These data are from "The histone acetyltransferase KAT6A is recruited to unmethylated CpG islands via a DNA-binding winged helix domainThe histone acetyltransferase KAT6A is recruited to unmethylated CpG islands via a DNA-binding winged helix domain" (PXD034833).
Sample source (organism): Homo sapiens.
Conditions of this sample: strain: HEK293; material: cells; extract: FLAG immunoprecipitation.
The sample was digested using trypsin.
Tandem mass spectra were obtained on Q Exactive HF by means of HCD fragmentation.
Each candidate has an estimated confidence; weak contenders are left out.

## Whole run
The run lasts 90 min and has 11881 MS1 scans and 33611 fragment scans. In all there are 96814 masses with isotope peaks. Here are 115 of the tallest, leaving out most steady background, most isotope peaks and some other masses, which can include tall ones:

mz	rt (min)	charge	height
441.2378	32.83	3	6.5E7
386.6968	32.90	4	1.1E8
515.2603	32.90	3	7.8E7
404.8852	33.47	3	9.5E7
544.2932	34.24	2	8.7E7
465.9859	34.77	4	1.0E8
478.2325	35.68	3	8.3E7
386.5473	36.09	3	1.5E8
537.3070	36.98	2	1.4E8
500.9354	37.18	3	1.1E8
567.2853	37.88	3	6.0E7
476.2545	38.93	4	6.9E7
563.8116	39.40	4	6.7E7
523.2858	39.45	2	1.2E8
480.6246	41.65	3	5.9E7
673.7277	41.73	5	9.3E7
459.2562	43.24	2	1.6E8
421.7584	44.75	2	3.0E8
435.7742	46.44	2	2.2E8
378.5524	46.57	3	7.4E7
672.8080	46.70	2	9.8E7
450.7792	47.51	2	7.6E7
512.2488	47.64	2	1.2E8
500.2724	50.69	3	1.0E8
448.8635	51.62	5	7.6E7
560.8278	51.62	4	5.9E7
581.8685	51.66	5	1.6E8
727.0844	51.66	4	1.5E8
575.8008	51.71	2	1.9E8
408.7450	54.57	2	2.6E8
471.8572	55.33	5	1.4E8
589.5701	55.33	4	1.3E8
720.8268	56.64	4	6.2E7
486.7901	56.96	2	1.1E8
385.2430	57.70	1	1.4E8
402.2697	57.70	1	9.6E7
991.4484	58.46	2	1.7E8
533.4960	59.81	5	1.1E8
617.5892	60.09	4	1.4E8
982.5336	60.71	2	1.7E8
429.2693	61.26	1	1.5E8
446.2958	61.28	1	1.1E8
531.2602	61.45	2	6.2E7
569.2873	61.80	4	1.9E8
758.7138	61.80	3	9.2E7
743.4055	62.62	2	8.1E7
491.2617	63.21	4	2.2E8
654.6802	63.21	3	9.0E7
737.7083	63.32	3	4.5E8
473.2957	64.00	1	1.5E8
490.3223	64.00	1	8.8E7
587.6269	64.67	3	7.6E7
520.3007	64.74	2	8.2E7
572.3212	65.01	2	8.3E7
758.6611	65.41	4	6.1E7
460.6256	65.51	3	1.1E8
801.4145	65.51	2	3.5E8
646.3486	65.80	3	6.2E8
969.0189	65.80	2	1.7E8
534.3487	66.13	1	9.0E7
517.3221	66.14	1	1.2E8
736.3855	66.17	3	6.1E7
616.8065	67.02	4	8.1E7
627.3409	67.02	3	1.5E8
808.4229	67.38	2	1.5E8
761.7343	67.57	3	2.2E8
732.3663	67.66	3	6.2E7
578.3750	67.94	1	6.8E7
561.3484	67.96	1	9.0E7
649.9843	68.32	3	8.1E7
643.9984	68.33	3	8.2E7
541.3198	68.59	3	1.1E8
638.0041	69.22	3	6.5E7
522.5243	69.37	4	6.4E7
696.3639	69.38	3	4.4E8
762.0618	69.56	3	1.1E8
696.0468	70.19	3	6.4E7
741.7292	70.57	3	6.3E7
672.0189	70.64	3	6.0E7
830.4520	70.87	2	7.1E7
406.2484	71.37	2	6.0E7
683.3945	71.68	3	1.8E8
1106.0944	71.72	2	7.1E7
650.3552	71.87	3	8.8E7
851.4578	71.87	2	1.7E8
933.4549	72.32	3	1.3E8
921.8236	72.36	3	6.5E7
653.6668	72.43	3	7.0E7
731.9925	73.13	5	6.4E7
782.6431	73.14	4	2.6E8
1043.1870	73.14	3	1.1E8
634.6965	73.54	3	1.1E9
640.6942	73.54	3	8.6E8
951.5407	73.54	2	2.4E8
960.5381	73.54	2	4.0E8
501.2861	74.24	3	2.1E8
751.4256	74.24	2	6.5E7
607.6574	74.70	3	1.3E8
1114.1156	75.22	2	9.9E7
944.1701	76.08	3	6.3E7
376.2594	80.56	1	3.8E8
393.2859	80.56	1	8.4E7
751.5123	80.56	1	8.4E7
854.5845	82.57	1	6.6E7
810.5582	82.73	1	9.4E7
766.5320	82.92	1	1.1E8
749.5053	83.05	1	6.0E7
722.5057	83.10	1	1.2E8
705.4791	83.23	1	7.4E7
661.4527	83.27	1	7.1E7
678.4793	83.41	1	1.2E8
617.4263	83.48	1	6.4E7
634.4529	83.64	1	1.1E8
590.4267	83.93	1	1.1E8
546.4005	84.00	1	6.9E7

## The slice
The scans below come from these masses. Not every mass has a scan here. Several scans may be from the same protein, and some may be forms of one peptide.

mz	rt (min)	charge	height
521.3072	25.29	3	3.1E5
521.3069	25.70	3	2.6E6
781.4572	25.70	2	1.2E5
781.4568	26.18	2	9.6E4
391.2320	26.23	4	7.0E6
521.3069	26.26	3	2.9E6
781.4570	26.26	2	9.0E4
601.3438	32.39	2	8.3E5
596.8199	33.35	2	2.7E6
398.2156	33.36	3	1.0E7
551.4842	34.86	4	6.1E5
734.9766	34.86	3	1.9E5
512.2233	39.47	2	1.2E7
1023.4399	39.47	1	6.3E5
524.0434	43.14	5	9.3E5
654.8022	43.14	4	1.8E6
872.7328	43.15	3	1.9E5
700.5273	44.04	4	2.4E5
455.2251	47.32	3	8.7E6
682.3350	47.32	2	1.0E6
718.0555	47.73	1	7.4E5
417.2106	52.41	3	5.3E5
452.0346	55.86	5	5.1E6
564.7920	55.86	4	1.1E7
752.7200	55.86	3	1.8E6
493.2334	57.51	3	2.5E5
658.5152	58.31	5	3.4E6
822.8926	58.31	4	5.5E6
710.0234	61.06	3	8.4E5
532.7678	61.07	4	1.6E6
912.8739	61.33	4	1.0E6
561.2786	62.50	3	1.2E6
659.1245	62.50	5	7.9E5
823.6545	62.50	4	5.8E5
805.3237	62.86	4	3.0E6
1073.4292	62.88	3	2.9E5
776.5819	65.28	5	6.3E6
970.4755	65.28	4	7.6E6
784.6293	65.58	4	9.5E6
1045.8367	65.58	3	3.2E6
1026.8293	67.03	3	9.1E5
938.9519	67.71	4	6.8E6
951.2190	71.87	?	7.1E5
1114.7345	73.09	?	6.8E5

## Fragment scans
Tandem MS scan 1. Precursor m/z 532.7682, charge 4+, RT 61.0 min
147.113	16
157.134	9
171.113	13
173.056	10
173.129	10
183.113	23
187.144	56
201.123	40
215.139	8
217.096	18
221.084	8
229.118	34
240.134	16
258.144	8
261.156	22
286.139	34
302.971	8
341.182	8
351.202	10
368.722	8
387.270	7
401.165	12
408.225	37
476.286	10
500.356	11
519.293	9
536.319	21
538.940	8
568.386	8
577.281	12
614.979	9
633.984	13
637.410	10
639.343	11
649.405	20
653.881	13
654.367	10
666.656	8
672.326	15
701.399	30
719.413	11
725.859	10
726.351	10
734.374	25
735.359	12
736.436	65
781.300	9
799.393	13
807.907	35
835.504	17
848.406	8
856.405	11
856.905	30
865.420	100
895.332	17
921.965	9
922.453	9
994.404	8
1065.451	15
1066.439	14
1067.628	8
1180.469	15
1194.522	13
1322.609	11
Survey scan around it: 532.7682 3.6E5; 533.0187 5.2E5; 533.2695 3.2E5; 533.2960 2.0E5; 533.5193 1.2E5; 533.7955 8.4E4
Peak assignments:
147.113  y1
171.113  internal GL
173.056  internal DG
201.123  a2
229.118  b2
258.144  a3
261.156  y2
286.139  b3
368.722  y6 2+
401.165  internal DGLD
408.225  y3
476.286  internal SLKF
519.293  y4-NH3
536.319  y4
538.940  y13 3+
577.281  y14 3+
614.979  y15 3+
633.984  y16 3+
649.405  y5
672.326  y17 3+
719.413  y6-NH3
725.859  y12-NH3 2+
734.374  y12 2+
736.436  y6
799.393  y13-NH3 2+
807.907  y13 2+
835.504  y7
856.905  y14-NH3 2+
865.420  y14 2+
921.965  y15 2+
Peptide matches:
1. IDGLDFC[Carbamidomethyl]RDSNVSLKFNK: confident
Protein: Histone acetyltransferase KAT6A (KAT6A, Q92794)

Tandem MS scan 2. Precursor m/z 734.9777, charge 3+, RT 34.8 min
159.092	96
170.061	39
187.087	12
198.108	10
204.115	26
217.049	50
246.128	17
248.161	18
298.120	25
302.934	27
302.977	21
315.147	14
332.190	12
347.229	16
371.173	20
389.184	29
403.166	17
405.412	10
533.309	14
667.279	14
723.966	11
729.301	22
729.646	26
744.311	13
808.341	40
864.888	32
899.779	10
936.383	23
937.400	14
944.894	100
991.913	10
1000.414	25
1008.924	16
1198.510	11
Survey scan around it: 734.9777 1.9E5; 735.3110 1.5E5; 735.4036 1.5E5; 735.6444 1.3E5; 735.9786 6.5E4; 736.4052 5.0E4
Peak assignments:
159.092  imm(W)
298.120  b2-NH3
315.147  b2
332.190  y3
403.166  internal C[Carbamidomethyl]IE
729.301  parent-NH3 3+
808.341  y13 2+
864.888  y14 2+
936.383  b14 2+
937.400  y8
944.894  y15 2+
1000.414  b15 2+
1008.924  y16 2+
1198.510  y10
Peptide matches:
1. WQC[Carbamidomethyl]IEC[Carbamidomethyl]KTC[Carbamidomethyl]SSC[Carbamidomethyl]RDQGK: confident
Protein: Histone acetyltransferase KAT6A (KAT6A, Q92794)

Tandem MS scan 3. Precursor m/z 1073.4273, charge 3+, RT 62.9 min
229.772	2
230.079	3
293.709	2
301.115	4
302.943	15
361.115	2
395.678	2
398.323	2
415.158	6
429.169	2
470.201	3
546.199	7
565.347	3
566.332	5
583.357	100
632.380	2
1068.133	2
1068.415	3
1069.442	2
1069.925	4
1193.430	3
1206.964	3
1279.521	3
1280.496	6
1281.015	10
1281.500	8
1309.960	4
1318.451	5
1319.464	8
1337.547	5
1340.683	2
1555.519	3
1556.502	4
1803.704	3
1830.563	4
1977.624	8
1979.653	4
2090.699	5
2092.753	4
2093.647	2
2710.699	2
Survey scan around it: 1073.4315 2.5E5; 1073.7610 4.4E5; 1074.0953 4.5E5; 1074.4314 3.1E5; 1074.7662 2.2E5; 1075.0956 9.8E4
Peak assignments:
230.079  internal DN
301.115  b3
415.158  b4
546.199  b5
565.347  y5-H2O
566.332  y5-NH3
583.357  y5
1069.442  y17 2+
1206.964  y19 2+
1280.496  y20 2+
1309.960  b21-NH3 2+
1803.704  b15
Peptide matches:
1. NADNMLFC[Carbamidomethyl]DSC[Carbamidomethyl]DRGFHMEC[Carbamidomethyl]C[Carbamidomethyl]DPPLTR: fairly confident
Protein: Histone acetyltransferase KAT6A (KAT6A, Q92794)

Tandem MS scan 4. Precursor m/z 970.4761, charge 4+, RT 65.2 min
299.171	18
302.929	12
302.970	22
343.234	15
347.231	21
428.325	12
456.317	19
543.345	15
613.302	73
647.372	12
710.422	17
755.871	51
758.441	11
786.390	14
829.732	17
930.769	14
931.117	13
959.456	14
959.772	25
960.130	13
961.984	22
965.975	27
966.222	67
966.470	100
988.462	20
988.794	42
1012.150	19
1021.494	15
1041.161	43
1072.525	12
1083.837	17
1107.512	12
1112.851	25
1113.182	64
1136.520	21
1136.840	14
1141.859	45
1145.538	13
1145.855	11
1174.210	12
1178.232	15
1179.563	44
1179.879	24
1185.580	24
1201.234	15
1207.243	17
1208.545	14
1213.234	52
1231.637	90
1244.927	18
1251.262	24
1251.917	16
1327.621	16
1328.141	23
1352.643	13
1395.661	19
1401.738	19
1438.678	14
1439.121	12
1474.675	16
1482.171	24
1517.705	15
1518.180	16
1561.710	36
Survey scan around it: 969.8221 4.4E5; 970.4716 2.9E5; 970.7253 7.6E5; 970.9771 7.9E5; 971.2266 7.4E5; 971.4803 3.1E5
Peak assignments:
343.234  b3
347.231  y3
428.325  a4
456.317  b4
543.345  b5
613.302  y10 2+
647.372  y6
755.871  y13 2+
758.441  b7
786.390  y20 3+
959.456  y25 3+
965.975  parent-H2O 4+
966.222  parent-NH3 4+
966.470  parent-NH3 4+ isotope
988.462  y26 3+
988.794  y26 3+ isotope
1012.150  y27 3+
1041.161  y28 3+
1083.837  y29 3+
1112.851  y30 3+
1113.182  y30 3+ isotope
1141.859  y31 3+
1178.232  b32 3+
1179.563  y32 3+
1207.243  b33 3+
1213.234  y33 3+
1244.927  b34 3+
1438.678  y25 2+
1482.171  y26 2+
1517.705  y27 2+
Peptide matches:
1. KITLSSQSASSSSEEGYLERIDGLDFC[Carbamidomethyl]RDSNVSLK: fairly confident
Protein: Histone acetyltransferase KAT6A (KAT6A, Q92794)

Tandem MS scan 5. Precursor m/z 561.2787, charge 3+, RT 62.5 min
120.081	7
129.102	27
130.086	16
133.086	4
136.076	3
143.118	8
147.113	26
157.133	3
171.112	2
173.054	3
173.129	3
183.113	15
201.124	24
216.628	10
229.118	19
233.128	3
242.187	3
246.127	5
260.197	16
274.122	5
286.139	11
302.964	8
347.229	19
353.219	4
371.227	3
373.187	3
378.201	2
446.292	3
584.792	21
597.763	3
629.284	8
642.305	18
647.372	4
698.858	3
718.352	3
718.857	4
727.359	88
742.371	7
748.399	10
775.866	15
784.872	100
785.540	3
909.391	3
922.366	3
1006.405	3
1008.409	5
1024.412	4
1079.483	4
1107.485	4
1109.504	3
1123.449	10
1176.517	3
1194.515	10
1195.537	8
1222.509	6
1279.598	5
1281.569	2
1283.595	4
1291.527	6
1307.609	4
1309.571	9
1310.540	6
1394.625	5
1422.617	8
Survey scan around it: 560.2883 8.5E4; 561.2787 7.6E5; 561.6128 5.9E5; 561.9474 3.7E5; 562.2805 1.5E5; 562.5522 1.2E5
Compared with scan 1, the neutral mass is about 446.23 Da lighter. The peaks in common include that scan's b2, b3 and y1. Shifted by that mass, divided by the ion's charge: scan 1's y13 2+ to 584.792 (y10 2+ here), y14 2+ to 642.305 (y11 2+ here).
Peak assignments:
120.081  imm(F)
129.102  y1-H2O
130.086  y1-NH3
143.118  internal GL-CO
147.113  y1
171.112  internal GL
173.054  internal DG
201.124  a2
229.118  b2
242.187  y2-H2O
260.197  y2
286.139  b3
347.229  y3
373.187  y7-NH3 2+
446.292  y4
584.792  y10 2+
642.305  y11 2+
647.372  y6
718.352  y13-H2O 2+
718.857  y13-H2O 2+ isotope
727.359  y13 2+
775.866  y14-H2O 2+
784.872  y14 2+
1283.595  y11
Peptide matches:
1. IDGLDFCRDSNVSLK: confident
Protein: Histone acetyltransferase KAT6A (KAT6A, Q92794)

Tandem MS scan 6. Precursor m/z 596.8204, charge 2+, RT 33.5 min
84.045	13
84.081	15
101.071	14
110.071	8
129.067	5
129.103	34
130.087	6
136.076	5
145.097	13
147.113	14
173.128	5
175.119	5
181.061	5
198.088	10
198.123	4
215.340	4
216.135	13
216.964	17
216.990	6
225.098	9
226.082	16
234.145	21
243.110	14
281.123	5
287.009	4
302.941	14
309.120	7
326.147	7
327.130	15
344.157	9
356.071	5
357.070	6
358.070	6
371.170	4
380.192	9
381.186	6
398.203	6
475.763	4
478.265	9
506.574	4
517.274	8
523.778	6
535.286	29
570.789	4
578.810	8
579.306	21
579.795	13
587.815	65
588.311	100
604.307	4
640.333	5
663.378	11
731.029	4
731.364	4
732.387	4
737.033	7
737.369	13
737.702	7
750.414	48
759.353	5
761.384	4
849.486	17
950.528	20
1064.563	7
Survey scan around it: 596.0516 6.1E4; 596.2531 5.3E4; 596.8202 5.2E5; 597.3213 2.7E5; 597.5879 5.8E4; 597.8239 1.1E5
Peak assignments:
84.045  imm(Q-NH3)
84.081  imm(K-NH3)
101.071  a1
129.103  y1-H2O
130.087  y1-NH3
147.113  y1
216.135  y2-H2O
225.098  b2-H2O
226.082  b2-NH3
234.145  y2
243.110  b2
326.147  b3-H2O
327.130  b3-NH3
344.157  b3
398.203  b8-NH3 2+
475.763  y9 2+
478.265  y4
517.274  y5-H2O
523.778  y10-H2O 2+
535.286  y5
587.815  parent-H2O 2+
588.311  parent-NH3 2+
640.333  b6-H2O
663.378  y6
750.414  y7
849.486  y8
950.528  y9
1064.563  y10
Peptide matches:
1. QNTVSKGPFSK: confident
Protein: Histone acetyltransferase KAT6A (KAT6A, Q92794)

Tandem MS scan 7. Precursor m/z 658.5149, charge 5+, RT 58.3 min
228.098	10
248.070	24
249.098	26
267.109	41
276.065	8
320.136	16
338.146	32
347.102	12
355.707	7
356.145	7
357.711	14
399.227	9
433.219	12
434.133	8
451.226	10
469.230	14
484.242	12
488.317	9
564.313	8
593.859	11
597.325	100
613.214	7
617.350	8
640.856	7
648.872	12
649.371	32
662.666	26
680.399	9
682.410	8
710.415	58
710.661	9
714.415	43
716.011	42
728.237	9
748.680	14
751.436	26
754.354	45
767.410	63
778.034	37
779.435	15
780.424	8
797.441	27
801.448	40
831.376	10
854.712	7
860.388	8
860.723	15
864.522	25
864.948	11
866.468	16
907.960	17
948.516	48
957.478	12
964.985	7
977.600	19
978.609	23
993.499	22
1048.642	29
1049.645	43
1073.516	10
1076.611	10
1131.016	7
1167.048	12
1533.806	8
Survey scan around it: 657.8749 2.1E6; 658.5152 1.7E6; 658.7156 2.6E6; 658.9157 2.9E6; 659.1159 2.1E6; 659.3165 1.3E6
Peak assignments:
248.070  internal SC[Carbamidomethyl]
276.065  internal DC[Carbamidomethyl]
347.102  internal C[Carbamidomethyl]AD
355.707  b6 2+
356.145  internal PEE
357.711  y6 2+
399.227  b7 2+
434.133  internal SC[Carbamidomethyl]AD
469.230  internal PEEL
484.242  b4
488.317  y4
597.325  b5
662.666  y18 3+
682.410  a6
710.415  b6
714.415  y6
716.011  y19 3+
754.354  y20 3+
767.410  y13 2+
778.034  y21 3+
779.435  b7-H2O
797.441  b7
801.448  y7
831.376  y22 3+
860.388  y23 3+
860.723  y23 3+ isotope
907.960  y16 2+
948.516  y8
957.478  b8
964.985  y17 2+
993.499  y18 2+
1073.516  y19 2+
1076.611  y9
1533.806  y13
Peptide matches:
1. KPEELISC[Carbamidomethyl]ADC[Carbamidomethyl]GNSGHPSC[Carbamidomethyl]LKFSPELTVR: confident
Protein: Histone acetyltransferase KAT6A (KAT6A, Q92794)
Looks chimeric with: EHALLAYTLGVK, 2+, precursor 657.87. Ions: b2 267.109, b3 338.146, b5 564.313, y6 680.399, y7 751.436, y8 864.522, y9 977.600, y10 1048.642

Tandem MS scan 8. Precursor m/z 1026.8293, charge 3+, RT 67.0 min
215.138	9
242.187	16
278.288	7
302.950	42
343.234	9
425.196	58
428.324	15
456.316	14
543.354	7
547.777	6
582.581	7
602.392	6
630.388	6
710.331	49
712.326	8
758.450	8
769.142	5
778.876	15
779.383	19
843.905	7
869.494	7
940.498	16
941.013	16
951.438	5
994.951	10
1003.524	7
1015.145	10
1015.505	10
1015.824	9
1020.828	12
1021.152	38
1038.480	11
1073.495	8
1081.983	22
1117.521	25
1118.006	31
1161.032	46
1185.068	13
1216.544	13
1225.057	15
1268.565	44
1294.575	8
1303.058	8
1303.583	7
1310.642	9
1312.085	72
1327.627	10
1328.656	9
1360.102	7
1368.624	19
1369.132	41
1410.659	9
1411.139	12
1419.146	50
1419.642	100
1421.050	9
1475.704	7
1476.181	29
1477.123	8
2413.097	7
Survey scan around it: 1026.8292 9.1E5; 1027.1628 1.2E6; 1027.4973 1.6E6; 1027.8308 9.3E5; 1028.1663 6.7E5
Against scan 4, the neutral mass is about 800.41 Da lighter. Recurring here: that scan's b3, b4, b5 and b7. Moved by the same mass, divided by the ion's charge: that scan's y25 2+ to 1038.480 (y18 2+ here), y26 2+ to 1081.983 (y19 2+ here), y27 2+ to 1117.521 (y20 2+ here).
Peak assignments:
215.138  internal IT
242.187  b2
343.234  b3
425.196  y3
428.324  a4
456.316  b4
543.354  b5
547.777  y9 2+
602.392  a6
630.388  b6
710.331  y6
758.450  b7
778.876  y13 2+
779.383  y13 2+ isotope
951.438  y16 2+
994.951  y17 2+
1003.524  b10
1020.828  parent-H2O 3+
1021.152  parent-NH3 3+
1038.480  y18 2+
1081.983  y19 2+
1117.521  y20 2+
1161.032  y21 2+
1185.068  b22 2+
1216.544  y22-NH3 2+
1225.057  y22 2+
1268.565  y23 2+
1303.058  y24-H2O 2+
1303.583  y24-NH3 2+
1312.085  y24 2+
1327.627  b25 2+
1360.102  y25-NH3 2+
1368.624  y25 2+
1369.132  y25 2+ isotope
1410.659  y26-NH3 2+
1419.146  y26 2+
1419.642  y26 2+ isotope
1475.704  y27 2+
Peptide matches:
1. KITLSSQSASSSSEEGYLERIDGLDFCR: confident
Protein: Histone acetyltransferase KAT6A (KAT6A, Q92794)

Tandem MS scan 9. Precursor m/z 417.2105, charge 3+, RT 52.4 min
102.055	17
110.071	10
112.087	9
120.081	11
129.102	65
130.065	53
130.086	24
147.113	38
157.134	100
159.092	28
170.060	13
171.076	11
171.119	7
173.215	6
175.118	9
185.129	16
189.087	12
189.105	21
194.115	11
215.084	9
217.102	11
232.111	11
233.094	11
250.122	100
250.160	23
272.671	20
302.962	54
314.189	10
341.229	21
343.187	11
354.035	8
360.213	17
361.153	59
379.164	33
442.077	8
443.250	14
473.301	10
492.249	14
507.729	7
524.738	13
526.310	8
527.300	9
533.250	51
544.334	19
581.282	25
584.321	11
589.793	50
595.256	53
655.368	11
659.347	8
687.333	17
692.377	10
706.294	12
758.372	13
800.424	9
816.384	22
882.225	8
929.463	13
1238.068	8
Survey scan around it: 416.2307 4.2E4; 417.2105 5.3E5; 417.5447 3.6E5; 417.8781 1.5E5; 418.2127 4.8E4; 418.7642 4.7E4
Peak assignments:
102.055  imm(E)
112.087  imm(R-NH3)
129.102  y1-H2O
130.086  y1-NH3
147.113  y1
157.134  a2
159.092  imm(W)
171.119  b3 2+
185.129  b2
189.105  internal CI-CO
217.102  internal CI
232.111  y2-H2O
233.094  y2-NH3
250.122  y2
341.229  b3
343.187  internal RW
361.153  y3-H2O
379.164  y3
492.249  y4
524.738  y8-NH3 2+
527.300  b4
533.250  y8 2+
581.282  y9-NH3 2+
589.793  y9 2+
595.256  y5
655.368  b5
706.294  y6-NH3
758.372  b6
Peptide matches:
1. ALRWQCIECK: confident
Protein: Histone acetyltransferase KAT6A (KAT6A, Q92794) (or a close relative)

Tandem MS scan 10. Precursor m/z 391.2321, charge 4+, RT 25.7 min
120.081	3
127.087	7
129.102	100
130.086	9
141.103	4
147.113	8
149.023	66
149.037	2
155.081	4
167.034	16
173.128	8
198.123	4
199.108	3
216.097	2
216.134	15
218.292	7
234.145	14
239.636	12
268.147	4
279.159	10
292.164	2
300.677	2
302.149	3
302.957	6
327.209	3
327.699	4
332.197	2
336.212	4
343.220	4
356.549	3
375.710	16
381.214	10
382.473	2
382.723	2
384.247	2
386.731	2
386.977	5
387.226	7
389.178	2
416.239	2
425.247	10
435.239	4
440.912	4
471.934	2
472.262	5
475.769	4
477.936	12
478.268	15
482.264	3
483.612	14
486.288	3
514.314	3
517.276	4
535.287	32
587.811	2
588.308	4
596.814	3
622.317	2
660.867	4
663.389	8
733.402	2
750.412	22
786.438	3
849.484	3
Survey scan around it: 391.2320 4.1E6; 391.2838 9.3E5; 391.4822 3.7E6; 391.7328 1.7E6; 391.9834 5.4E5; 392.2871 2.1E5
Relative to scan 6, this peptide measures about 369.27 Da heavier. Recurring here: that scan's y1, y2, y4, y5, y6, y7, y8 and y9 2+.
Peak assignments:
120.081  imm(F)
127.087  internal GP-CO
129.102  y1-H2O
130.086  y1-NH3
147.113  y1
155.081  internal GP
216.097  internal NT
216.134  y2-H2O
234.145  y2
239.636  y4 2+
268.147  y5 2+
302.149  internal GPF
332.197  y6 2+
375.710  y7 2+
381.214  y3
386.731  parent-H2O 4+
386.977  parent-NH3 4+
387.226  parent-NH3 4+ isotope
416.239  y8-H2O 2+
425.247  y8 2+
440.912  y12 3+
475.769  y9 2+
478.268  y4
483.612  y13 3+
514.314  b9 2+
517.276  y5-H2O
535.287  y5
587.811  y11-H2O 2+
588.308  y11-NH3 2+
596.814  y11 2+
660.867  y12 2+
663.389  y6
750.412  y7
849.484  y8
Peptide matches:
1. LKKQNTVSKGPFSK: confident
Protein: Histone acetyltransferase KAT6A (KAT6A, Q92794)

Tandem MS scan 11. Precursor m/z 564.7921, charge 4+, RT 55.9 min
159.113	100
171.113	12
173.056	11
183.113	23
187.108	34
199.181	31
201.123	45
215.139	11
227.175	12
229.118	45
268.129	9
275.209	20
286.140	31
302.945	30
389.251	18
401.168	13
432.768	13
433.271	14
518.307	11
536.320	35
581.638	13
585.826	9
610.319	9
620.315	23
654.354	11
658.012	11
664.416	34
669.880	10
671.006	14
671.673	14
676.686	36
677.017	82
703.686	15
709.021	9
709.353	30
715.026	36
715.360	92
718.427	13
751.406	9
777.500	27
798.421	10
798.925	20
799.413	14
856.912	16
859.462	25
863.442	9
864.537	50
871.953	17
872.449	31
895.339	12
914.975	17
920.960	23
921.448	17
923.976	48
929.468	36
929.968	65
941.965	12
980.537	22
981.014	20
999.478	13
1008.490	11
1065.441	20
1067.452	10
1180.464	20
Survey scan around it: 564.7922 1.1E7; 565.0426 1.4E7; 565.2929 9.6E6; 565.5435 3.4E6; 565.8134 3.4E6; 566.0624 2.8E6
Relative to scan 1, the neutral mass is about 128.10 Da heavier. The peaks in common include that scan's b2 and b3. Moved by the same mass: that scan's y1 to 275.209 (y2 here), y2 to 389.251 (y3 here), y3 to 536.320 (y4 here), y4 to 664.416 (y5 here), y5 to 777.500 (y6 here).
Peak assignments:
201.123  a2
229.118  b2
268.129  b3-H2O
275.209  y2
286.140  b3
389.251  y3
401.168  internal DGLD
432.768  y7 2+
433.271  y7 2+ isotope
518.307  y4-H2O
536.320  y4
581.638  y14 3+
664.416  y5
676.686  y17 3+
677.017  y17 3+ isotope
715.026  y18 3+
715.360  y18 3+ isotope
777.500  y6
798.421  y13 2+
863.442  y14-NH3 2+
864.537  y7
871.953  y14 2+
872.449  y14 2+ isotope
920.960  y15-NH3 2+
929.468  y15 2+
929.968  y15 2+ isotope
Peptide matches:
1. IDGLDFC[Carbamidomethyl]RDSNVSLKFNKK: confident
Protein: Histone acetyltransferase KAT6A (KAT6A, Q92794)

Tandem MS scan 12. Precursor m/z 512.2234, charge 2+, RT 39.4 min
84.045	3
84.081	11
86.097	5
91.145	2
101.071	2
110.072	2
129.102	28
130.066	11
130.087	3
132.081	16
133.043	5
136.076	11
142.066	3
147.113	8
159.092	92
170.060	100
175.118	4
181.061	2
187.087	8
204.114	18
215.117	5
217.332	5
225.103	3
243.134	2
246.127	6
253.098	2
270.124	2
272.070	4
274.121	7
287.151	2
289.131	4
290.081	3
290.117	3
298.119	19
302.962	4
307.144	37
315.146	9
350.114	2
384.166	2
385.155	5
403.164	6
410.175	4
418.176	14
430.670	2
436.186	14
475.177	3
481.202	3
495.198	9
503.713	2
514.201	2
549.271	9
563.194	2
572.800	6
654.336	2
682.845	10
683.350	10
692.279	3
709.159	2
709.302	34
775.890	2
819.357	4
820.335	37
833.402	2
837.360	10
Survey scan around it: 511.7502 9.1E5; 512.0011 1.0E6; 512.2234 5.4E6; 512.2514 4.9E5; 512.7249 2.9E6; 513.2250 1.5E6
Peak assignments:
84.045  imm(E-H2O)
84.081  imm(K-NH3)
86.097  imm(L/I)
101.071  imm(Q)
129.102  y1-H2O
130.087  y1-NH3
133.043  imm(C(cam))
147.113  y1
159.092  imm(W)
243.134  internal IE
246.127  internal C[Carbamidomethyl]I-CO
272.070  internal EC[Carbamidomethyl]-H2O
274.121  internal C[Carbamidomethyl]I
287.151  a2
289.131  y2-H2O
290.081  internal EC[Carbamidomethyl]
290.117  y2-NH3
298.119  b2-NH3
307.144  y2
315.146  b2
385.155  internal C[Carbamidomethyl]IE-H2O
403.164  internal C[Carbamidomethyl]IE
410.175  y6-H2O 2+
418.176  y3-H2O
436.186  y3
475.177  b3
503.713  parent-NH3 2+
549.271  y4
563.194  internal C[Carbamidomethyl]IEC[Carbamidomethyl]
692.279  y5-NH3
709.302  y5
819.357  y6-H2O
820.335  y6-NH3
837.360  y6
Peptide matches:
1. WQC[Carbamidomethyl]IEC[Carbamidomethyl]K: confident
Protein: Histone acetyltransferase KAT6A (KAT6A, Q92794) (or a close relative)

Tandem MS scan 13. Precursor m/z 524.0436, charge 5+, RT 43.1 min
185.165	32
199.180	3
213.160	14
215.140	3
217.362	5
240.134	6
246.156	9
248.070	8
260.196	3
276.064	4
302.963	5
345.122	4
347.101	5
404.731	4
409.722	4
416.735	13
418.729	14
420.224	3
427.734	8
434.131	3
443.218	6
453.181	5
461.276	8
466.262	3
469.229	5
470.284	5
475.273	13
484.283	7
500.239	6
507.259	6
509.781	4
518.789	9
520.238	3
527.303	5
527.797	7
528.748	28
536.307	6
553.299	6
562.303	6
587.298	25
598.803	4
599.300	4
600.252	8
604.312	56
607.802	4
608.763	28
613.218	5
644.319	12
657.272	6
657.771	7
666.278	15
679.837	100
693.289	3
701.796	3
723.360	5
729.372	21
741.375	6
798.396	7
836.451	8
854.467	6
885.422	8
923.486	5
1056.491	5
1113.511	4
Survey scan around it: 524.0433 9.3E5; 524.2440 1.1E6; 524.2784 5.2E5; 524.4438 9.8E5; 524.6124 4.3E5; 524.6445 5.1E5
Peak assignments:
240.134  b2-H2O
248.070  internal SC[Carbamidomethyl]
260.196  y2
276.064  internal DC[Carbamidomethyl]
345.122  internal PSC[Carbamidomethyl]
347.101  internal C[Carbamidomethyl]AD
418.729  b7-H2O 2+
420.224  y3
427.734  b7 2+
434.131  internal SC[Carbamidomethyl]AD
443.218  y8 2+
466.262  b4-NH3
469.229  internal PEEL
475.273  b8-H2O 2+
484.283  b8 2+
500.239  y9 2+
507.259  y4
518.789  b9-H2O 2+
520.238  y10-NH3 2+
527.797  b9 2+
528.748  y10 2+
598.803  b10-H2O 2+
599.300  b10-NH3 2+
600.252  y11-NH3 2+
604.312  y5
607.802  b10 2+
608.763  y11 2+
657.272  y12-H2O 2+
657.771  y12-NH3 2+
666.278  y12 2+
693.289  y13-NH3 2+
701.796  y13 2+
723.360  b6-H2O
741.375  b6
798.396  y7
836.451  b7-H2O
854.467  b7
885.422  y8
1056.491  y10
Peptide matches:
1. EKKPEELISC[Carbamidomethyl]ADC[Carbamidomethyl]GNSGHPSC[Carbamidomethyl]LK: confident
Protein: Histone acetyltransferase KAT6A (KAT6A, Q92794)

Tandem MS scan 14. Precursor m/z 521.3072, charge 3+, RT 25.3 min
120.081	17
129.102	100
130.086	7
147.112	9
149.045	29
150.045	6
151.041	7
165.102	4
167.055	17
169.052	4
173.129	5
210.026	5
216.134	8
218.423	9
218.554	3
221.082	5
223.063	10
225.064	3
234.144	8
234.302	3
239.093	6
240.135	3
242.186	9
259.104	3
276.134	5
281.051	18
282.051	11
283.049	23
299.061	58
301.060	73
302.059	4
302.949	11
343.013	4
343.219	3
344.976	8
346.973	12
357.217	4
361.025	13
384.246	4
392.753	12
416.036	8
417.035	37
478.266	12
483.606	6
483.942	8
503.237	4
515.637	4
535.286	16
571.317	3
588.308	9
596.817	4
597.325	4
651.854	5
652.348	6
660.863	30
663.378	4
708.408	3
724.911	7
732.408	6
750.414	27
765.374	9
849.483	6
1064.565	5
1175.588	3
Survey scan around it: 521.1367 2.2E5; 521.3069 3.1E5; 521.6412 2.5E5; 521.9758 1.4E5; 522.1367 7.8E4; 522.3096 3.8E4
Same neutral mass as scan 10, at another charge and at about the same time. Shared peaks include scan 10's y2, y4, y5, y6, y7, y8, y11 2+ and y12 2+.
Peak assignments:
120.081  imm(F)
129.102  y1-H2O
130.086  y1-NH3
147.112  y1
216.134  y2-H2O
234.144  y2
242.186  b2
357.217  b6 2+
478.266  y4
515.637  parent-NH3 3+
535.286  y5
588.308  y11-NH3 2+
596.817  y11 2+
651.854  y12-H2O 2+
652.348  y12-NH3 2+
660.863  y12 2+
663.378  y6
708.408  b13 2+
724.911  y13 2+
732.408  y7-H2O
750.414  y7
849.483  y8
1064.565  y10
1175.588  y11-NH3
Peptide matches:
1. LKKQNTVSKGPFSK: confident
Protein: Histone acetyltransferase KAT6A (KAT6A, Q92794)

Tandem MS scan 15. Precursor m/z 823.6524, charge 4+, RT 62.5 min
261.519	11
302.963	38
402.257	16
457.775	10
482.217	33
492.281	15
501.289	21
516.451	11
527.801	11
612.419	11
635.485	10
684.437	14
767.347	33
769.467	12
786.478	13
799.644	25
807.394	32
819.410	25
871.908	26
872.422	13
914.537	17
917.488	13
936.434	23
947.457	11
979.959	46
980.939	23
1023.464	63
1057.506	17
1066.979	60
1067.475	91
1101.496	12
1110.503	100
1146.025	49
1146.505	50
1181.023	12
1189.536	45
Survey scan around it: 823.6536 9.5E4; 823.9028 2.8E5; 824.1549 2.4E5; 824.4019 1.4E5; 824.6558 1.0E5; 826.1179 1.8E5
Peak assignments:
457.775  b8 2+
482.217  y3
492.281  b9-H2O 2+
501.289  b9 2+
527.801  b10-H2O 2+
612.419  b5
767.347  y6
769.467  b7-NH3
786.478  b7
807.394  y13 2+
819.410  parent-NH3 4+
871.908  y14 2+
914.537  b8
936.434  y15 2+
979.959  y16 2+
1023.464  y17 2+
1066.979  y18 2+
1067.475  y18 2+ isotope
1101.496  y19-H2O 2+
1110.503  y19 2+
1146.025  y20 2+
1181.023  y21-NH3 2+
1189.536  y21 2+
Peptide matches:
1. RKITLSSQSASSSSEEGYLERIDGLDFC[Carbamidomethyl]R: fairly confident
Protein: Histone acetyltransferase KAT6A (KAT6A, Q92794)

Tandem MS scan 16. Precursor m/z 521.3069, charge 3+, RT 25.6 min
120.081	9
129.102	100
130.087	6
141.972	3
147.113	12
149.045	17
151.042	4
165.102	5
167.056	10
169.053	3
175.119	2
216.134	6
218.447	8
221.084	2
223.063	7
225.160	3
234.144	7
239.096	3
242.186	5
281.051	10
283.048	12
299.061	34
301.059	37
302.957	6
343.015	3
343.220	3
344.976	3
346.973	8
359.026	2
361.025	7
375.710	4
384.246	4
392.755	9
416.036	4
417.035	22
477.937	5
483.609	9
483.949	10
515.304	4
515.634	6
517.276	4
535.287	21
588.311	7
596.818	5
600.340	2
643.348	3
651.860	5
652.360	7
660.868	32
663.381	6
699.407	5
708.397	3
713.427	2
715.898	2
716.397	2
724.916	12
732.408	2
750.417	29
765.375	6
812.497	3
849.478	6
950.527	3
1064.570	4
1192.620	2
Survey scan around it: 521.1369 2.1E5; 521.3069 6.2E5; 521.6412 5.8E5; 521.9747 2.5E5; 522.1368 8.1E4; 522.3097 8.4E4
Same neutral mass as scan 10, at another charge and at about the same time. Recurring here: that scan's y5, y6, y7, y7 2+, y8, y11 2+, y12 2+ and y13 3+.
Peak assignments:
120.081  imm(F)
129.102  y1-H2O
130.087  y1-NH3
147.113  y1
216.134  y2-H2O
225.160  b2-NH3
234.144  y2
242.186  b2
375.710  y7 2+
483.609  y13 3+
515.304  parent-H2O 3+
515.634  parent-NH3 3+
517.276  y5-H2O
535.287  y5
588.311  y11-NH3 2+
596.818  y11 2+
651.860  y12-H2O 2+
652.360  y12-H2O 2+ isotope
660.868  y12 2+
663.381  y6
708.397  b13 2+
713.427  b6
716.397  y13-NH3 2+
724.916  y13 2+
732.408  y7-H2O
750.417  y7
812.497  b7
849.478  y8
950.527  y9
1064.570  y10
1192.620  y11
Peptide matches:
1. LKKQNTVSKGPFSK: confident
Protein: Histone acetyltransferase KAT6A (KAT6A, Q92794)

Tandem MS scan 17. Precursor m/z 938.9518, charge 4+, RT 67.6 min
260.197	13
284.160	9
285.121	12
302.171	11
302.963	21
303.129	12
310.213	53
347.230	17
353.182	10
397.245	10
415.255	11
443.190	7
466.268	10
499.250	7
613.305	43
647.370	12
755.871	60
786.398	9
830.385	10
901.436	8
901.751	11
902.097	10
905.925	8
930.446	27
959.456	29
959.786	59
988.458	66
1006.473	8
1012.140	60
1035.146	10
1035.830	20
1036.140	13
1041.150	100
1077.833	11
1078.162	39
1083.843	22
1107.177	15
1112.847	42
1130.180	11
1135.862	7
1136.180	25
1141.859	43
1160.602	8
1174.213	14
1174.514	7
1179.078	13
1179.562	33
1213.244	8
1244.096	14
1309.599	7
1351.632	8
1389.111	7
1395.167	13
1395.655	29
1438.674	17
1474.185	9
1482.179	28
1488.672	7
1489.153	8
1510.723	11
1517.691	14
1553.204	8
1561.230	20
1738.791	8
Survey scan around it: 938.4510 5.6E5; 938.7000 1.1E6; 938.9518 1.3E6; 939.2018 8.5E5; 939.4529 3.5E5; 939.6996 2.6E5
Peak assignments:
260.197  y2
284.160  internal TLS-H2O
285.121  internal SSQ-H2O
302.171  internal TLS
303.129  internal SSQ
310.213  b3-H2O
347.230  y3
397.245  b4-H2O
415.255  b4
613.305  y10 2+
647.370  y6
755.871  y13 2+
786.398  y20 3+
901.436  y23 3+
930.446  y24 3+
959.456  y25 3+
959.786  y25 3+ isotope
988.458  y26 3+
1012.140  y27 3+
1041.150  y28 3+
1083.843  y29 3+
1112.847  y30 3+
1141.859  y31 3+
1179.078  y20 2+
1179.562  y32 3+
1213.244  y33 3+
1351.632  y23 2+
1395.167  y24 2+
1438.674  y25 2+
1482.179  y26 2+
1510.723  y13
1517.691  y27 2+
1561.230  y28 2+
Peptide matches:
1. ITLSSQSASSSSEEGYLERIDGLDFC[Carbamidomethyl]RDSNVSLK picked at isotope +2: confident
Protein: Histone acetyltransferase KAT6A (KAT6A, Q92794)

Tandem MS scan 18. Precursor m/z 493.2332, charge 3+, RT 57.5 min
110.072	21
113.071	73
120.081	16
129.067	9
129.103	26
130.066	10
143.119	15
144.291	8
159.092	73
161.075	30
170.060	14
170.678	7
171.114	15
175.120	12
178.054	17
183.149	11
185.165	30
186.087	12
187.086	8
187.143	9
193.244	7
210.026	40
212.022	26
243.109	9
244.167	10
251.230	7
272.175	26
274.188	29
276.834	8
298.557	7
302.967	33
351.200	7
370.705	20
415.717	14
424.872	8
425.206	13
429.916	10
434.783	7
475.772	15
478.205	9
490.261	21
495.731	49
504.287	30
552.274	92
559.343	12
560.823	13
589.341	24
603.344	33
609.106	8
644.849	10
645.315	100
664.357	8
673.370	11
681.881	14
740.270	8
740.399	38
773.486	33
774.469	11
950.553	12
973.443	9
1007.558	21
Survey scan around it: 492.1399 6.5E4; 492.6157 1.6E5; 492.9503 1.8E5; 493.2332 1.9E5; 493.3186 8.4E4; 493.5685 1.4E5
Peak assignments:
159.092  imm(W)
161.075  a2
175.120  y1
272.175  y2
351.200  y5 2+
415.717  y6 2+
495.731  y7 2+
552.274  y8 2+
645.315  y9 2+
973.443  y7-NH3
Peptide matches:
1. GMWIC[Carbamidomethyl]Q[Deamidated]IC[Carbamidomethyl]RPR: confident
Protein: Histone acetyltransferase KAT6A (KAT6A, Q92794)

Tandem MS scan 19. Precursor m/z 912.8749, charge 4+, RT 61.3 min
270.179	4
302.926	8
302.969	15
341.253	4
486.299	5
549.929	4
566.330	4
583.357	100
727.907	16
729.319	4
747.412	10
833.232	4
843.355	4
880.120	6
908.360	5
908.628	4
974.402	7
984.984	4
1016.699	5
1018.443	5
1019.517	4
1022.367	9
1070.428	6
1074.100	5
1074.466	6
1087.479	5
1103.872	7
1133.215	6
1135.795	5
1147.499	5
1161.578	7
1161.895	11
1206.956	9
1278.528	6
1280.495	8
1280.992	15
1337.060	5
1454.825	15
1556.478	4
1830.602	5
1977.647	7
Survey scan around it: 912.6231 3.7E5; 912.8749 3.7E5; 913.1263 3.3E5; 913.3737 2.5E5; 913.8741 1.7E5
Peak assignments:
486.299  y4
566.330  y5-NH3
583.357  y5
729.319  b7
843.355  b8
974.402  b9
1018.443  y8
1087.479  b10
1147.499  y9
1206.956  y19 2+
1278.528  y10
1280.495  y20 2+
1280.992  y20 2+ isotope
1337.060  y21 2+
Peptide matches:
1. DQGKNADNMLFC[Carbamidomethyl]DSC[Carbamidomethyl]DRGFHMEC[Carbamidomethyl]C[Carbamidomethyl]DPPLTR picked at isotope +2: fairly confident
Protein: Histone acetyltransferase KAT6A (KAT6A, Q92794)

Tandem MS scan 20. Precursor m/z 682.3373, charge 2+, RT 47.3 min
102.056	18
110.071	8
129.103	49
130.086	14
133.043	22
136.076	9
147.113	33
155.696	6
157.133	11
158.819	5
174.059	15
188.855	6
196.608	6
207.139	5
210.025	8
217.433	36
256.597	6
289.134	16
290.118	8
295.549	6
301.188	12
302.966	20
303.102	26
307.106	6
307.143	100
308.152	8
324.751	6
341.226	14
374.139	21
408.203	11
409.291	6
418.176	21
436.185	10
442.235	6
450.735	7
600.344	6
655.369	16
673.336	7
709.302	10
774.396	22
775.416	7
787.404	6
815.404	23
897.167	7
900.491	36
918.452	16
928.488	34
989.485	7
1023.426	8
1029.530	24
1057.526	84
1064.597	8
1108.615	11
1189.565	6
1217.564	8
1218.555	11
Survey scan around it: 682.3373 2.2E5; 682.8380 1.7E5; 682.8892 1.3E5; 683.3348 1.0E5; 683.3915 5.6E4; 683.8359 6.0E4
Compared with scan 9, the neutral mass is about 114.05 Da heavier. Shared peaks include that scan's b3, b5 and y1. Moved by the same mass: scan 9's y5 to 709.302.
Peak assignments:
102.056  imm(E)
129.103  y1-H2O
130.086  y1-NH3
133.043  imm(C(cam))
147.113  y1
157.133  a2
289.134  y2-H2O
290.118  y2-NH3
307.143  y2
341.226  b3
408.203  b6 2+
418.176  y3-H2O
436.185  y3
655.369  b5
673.336  parent-H2O 2+
709.302  y5
787.404  a6
815.404  b6
900.491  a7
928.488  b7
1023.426  y7
1029.530  a8
1057.526  b8
1189.565  a9
1217.564  b9
Peptide matches:
1. ALRWQC[Carbamidomethyl]IEC[Carbamidomethyl]K: confident
Protein: Histone acetyltransferase KAT6A (KAT6A, Q92794) (or a close relative)

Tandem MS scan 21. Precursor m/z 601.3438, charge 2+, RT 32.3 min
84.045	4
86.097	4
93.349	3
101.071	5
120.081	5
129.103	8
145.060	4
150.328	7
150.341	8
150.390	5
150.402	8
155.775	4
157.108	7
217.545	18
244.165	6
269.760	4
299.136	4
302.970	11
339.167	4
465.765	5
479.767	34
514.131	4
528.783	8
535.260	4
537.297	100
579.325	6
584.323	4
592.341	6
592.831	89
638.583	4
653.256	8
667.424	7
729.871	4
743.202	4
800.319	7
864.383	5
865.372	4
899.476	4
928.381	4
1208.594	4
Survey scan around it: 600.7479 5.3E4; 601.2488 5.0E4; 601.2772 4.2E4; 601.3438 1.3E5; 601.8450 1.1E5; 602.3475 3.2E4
Peak assignments:
86.097  imm(L/I)
129.103  y1-H2O
244.165  y2
479.767  b8 2+
535.260  b4
592.341  parent-H2O 2+
592.831  parent-NH3 2+
667.424  y6
Peptide matches:
1. RYTNPIGRPK: tentative
Protein: Histone acetyltransferase KAT6A (KAT6A, Q92794), if the peptide is right

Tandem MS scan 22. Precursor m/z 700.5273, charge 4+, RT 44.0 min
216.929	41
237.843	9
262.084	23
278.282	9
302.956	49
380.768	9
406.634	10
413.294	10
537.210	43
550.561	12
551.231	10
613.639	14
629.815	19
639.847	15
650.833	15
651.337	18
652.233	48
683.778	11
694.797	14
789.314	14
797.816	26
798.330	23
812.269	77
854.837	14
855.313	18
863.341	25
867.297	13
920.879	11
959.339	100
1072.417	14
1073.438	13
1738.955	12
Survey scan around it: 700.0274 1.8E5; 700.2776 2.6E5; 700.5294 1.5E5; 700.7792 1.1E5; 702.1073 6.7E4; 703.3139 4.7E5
Peak assignments:
262.084  b2
406.634  y6 2+
537.210  y4
652.233  y5
789.314  b14-NH3 2+
797.816  b14 2+
812.269  y6
854.837  b15-NH3 2+
863.341  b15 2+
867.297  b7
959.339  y7
1072.417  y8
1073.438  b18 2+
Peptide matches:
1. TC[Carbamidomethyl]SSC[Carbamidomethyl]RDQGKNADNMLFC[Carbamidomethyl]DSC[Carbamidomethyl]DR picked at isotope +2: fairly confident
Protein: Histone acetyltransferase KAT6A (KAT6A, Q92794)

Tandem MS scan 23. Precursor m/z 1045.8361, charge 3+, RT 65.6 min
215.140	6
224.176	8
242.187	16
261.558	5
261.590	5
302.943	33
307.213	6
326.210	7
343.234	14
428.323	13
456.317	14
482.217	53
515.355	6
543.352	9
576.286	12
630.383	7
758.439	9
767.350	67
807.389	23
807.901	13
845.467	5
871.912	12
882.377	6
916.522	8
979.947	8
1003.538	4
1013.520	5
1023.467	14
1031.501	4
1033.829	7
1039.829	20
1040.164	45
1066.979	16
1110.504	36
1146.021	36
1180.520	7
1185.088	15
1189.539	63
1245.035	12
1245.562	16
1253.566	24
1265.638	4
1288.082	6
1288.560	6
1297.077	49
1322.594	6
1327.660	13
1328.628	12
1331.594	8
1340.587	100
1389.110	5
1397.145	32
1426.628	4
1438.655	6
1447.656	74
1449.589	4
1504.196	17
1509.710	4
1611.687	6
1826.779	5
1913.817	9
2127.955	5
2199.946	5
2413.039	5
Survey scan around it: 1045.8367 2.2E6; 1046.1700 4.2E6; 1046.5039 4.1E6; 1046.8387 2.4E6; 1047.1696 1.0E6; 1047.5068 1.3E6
Compared with scan 8, this peptide measures about 57.02 Da heavier. Shared peaks include that scan's b2, b3, b4, b5, b6, b7, b10 and b22 2+. Moved by the same mass, divided by the ion's charge: that scan's y3 to 482.217, y6 to 767.350, y9 2+ to 576.286, y13 2+ to 807.389, y16 2+ to 979.947.
Peak assignments:
215.140  internal IT
224.176  b2-H2O
242.187  b2
326.210  b3-NH3
343.234  b3
428.323  a4
456.317  b4
482.217  y3
515.355  a5
543.352  b5
576.286  y9 2+
630.383  b6
758.439  b7
767.350  y6
807.389  y13 2+
845.467  b8
871.912  b17 2+
882.377  y7
916.522  b9
979.947  y16 2+
1003.538  b10
1023.467  y17 2+
1039.829  parent-H2O 3+
1040.164  parent-NH3 3+
1066.979  y18 2+
1110.504  y19 2+
1146.021  y20 2+
1180.520  y21-H2O 2+
1185.088  b22 2+
1189.539  y21 2+
1245.035  y22-NH3 2+
1253.566  y22 2+
1288.082  y23-H2O 2+
1288.560  y23-NH3 2+
1297.077  y23 2+
1327.660  b25 2+
1331.594  y24-H2O 2+
1340.587  y24 2+
1397.145  y25 2+
1438.655  y26-H2O 2+
1447.656  y26 2+
1504.196  y27 2+
Peptide matches:
1. KITLSSQSASSSSEEGYLERIDGLDFC[Carbamidomethyl]R: confident
Protein: Histone acetyltransferase KAT6A (KAT6A, Q92794)

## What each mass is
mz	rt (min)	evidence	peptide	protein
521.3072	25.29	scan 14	LKKQNTVSKGPFSK	KAT6A
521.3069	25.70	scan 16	LKKQNTVSKGPFSK	KAT6A
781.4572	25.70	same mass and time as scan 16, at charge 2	LKKQNTVSKGPFSK	KAT6A
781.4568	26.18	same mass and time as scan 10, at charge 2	LKKQNTVSKGPFSK	KAT6A
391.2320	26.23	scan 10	LKKQNTVSKGPFSK	KAT6A
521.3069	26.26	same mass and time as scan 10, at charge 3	LKKQNTVSKGPFSK	KAT6A
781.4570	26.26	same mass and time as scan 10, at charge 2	LKKQNTVSKGPFSK	KAT6A
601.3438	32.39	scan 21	RYTNPIGRPK (uncertain)	KAT6A, if the peptide is right
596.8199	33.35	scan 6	QNTVSKGPFSK	KAT6A
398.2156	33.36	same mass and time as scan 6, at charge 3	QNTVSKGPFSK	KAT6A
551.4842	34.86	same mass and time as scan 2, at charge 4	WQC[Carbamidomethyl]IEC[Carbamidomethyl]KTC[Carbamidomethyl]SSC[Carbamidomethyl]RDQGK	KAT6A
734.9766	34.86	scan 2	WQC[Carbamidomethyl]IEC[Carbamidomethyl]KTC[Carbamidomethyl]SSC[Carbamidomethyl]RDQGK	KAT6A
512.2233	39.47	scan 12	WQC[Carbamidomethyl]IEC[Carbamidomethyl]K	KAT6A (or a close relative)
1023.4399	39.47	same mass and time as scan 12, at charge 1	WQC[Carbamidomethyl]IEC[Carbamidomethyl]K	KAT6A (or a close relative)
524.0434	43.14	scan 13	EKKPEELISC[Carbamidomethyl]ADC[Carbamidomethyl]GNSGHPSC[Carbamidomethyl]LK	KAT6A
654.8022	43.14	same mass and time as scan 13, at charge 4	EKKPEELISC[Carbamidomethyl]ADC[Carbamidomethyl]GNSGHPSC[Carbamidomethyl]LK	KAT6A
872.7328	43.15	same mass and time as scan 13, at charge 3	EKKPEELISC[Carbamidomethyl]ADC[Carbamidomethyl]GNSGHPSC[Carbamidomethyl]LK	KAT6A
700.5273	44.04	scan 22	TC[Carbamidomethyl]SSC[Carbamidomethyl]RDQGKNADNMLFC[Carbamidomethyl]DSC[Carbamidomethyl]DR picked at isotope +2	KAT6A
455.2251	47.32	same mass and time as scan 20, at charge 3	ALRWQC[Carbamidomethyl]IEC[Carbamidomethyl]K	KAT6A (or a close relative)
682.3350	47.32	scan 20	ALRWQC[Carbamidomethyl]IEC[Carbamidomethyl]K	KAT6A (or a close relative)
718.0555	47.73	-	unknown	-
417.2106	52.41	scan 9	ALRWQCIECK	KAT6A (or a close relative)
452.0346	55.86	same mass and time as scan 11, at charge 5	IDGLDFC[Carbamidomethyl]RDSNVSLKFNKK	KAT6A
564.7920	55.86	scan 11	IDGLDFC[Carbamidomethyl]RDSNVSLKFNKK	KAT6A
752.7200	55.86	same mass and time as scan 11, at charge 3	IDGLDFC[Carbamidomethyl]RDSNVSLKFNKK	KAT6A
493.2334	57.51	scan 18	GMWIC[Carbamidomethyl]Q[Deamidated]IC[Carbamidomethyl]RPR	KAT6A
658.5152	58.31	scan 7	KPEELISC[Carbamidomethyl]ADC[Carbamidomethyl]GNSGHPSC[Carbamidomethyl]LKFSPELTVR	KAT6A
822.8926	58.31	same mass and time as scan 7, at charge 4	KPEELISC[Carbamidomethyl]ADC[Carbamidomethyl]GNSGHPSC[Carbamidomethyl]LKFSPELTVR	KAT6A
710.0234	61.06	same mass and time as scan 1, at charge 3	IDGLDFC[Carbamidomethyl]RDSNVSLKFNK	KAT6A
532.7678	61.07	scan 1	IDGLDFC[Carbamidomethyl]RDSNVSLKFNK	KAT6A
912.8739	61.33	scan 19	DQGKNADNMLFC[Carbamidomethyl]DSC[Carbamidomethyl]DRGFHMEC[Carbamidomethyl]C[Carbamidomethyl]DPPLTR picked at isotope +2	KAT6A
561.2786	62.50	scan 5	IDGLDFCRDSNVSLK	KAT6A
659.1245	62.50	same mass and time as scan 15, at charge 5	RKITLSSQSASSSSEEGYLERIDGLDFC[Carbamidomethyl]R	KAT6A
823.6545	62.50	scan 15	RKITLSSQSASSSSEEGYLERIDGLDFC[Carbamidomethyl]R	KAT6A
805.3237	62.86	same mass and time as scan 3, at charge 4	NADNMLFC[Carbamidomethyl]DSC[Carbamidomethyl]DRGFHMEC[Carbamidomethyl]C[Carbamidomethyl]DPPLTR	KAT6A
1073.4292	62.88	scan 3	NADNMLFC[Carbamidomethyl]DSC[Carbamidomethyl]DRGFHMEC[Carbamidomethyl]C[Carbamidomethyl]DPPLTR	KAT6A
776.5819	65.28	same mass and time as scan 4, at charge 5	KITLSSQSASSSSEEGYLERIDGLDFC[Carbamidomethyl]RDSNVSLK	KAT6A
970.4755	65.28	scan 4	KITLSSQSASSSSEEGYLERIDGLDFC[Carbamidomethyl]RDSNVSLK	KAT6A
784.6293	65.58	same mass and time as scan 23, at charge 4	KITLSSQSASSSSEEGYLERIDGLDFC[Carbamidomethyl]R	KAT6A
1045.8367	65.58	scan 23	KITLSSQSASSSSEEGYLERIDGLDFC[Carbamidomethyl]R	KAT6A
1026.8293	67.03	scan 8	KITLSSQSASSSSEEGYLERIDGLDFCR	KAT6A
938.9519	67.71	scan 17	ITLSSQSASSSSEEGYLERIDGLDFC[Carbamidomethyl]RDSNVSLK picked at isotope +2	KAT6A
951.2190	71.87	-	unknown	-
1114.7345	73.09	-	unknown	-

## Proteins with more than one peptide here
- Scans 1, 2, 3, 4, 5, 6, 7, 8, 9, 10, 11, 12, 13, 14, 15, 16, 17, 18, 19, 20, 22 and 23: 18 peptides of Histone acetyltransferase KAT6A (KAT6A, Q92794). These scans cover residues 221-251, 254-299, 303-313, 342-355 and 366-405 of its 2004 residues. 2 of the peptides could also come from a close relative. Scan 21 may belong here too.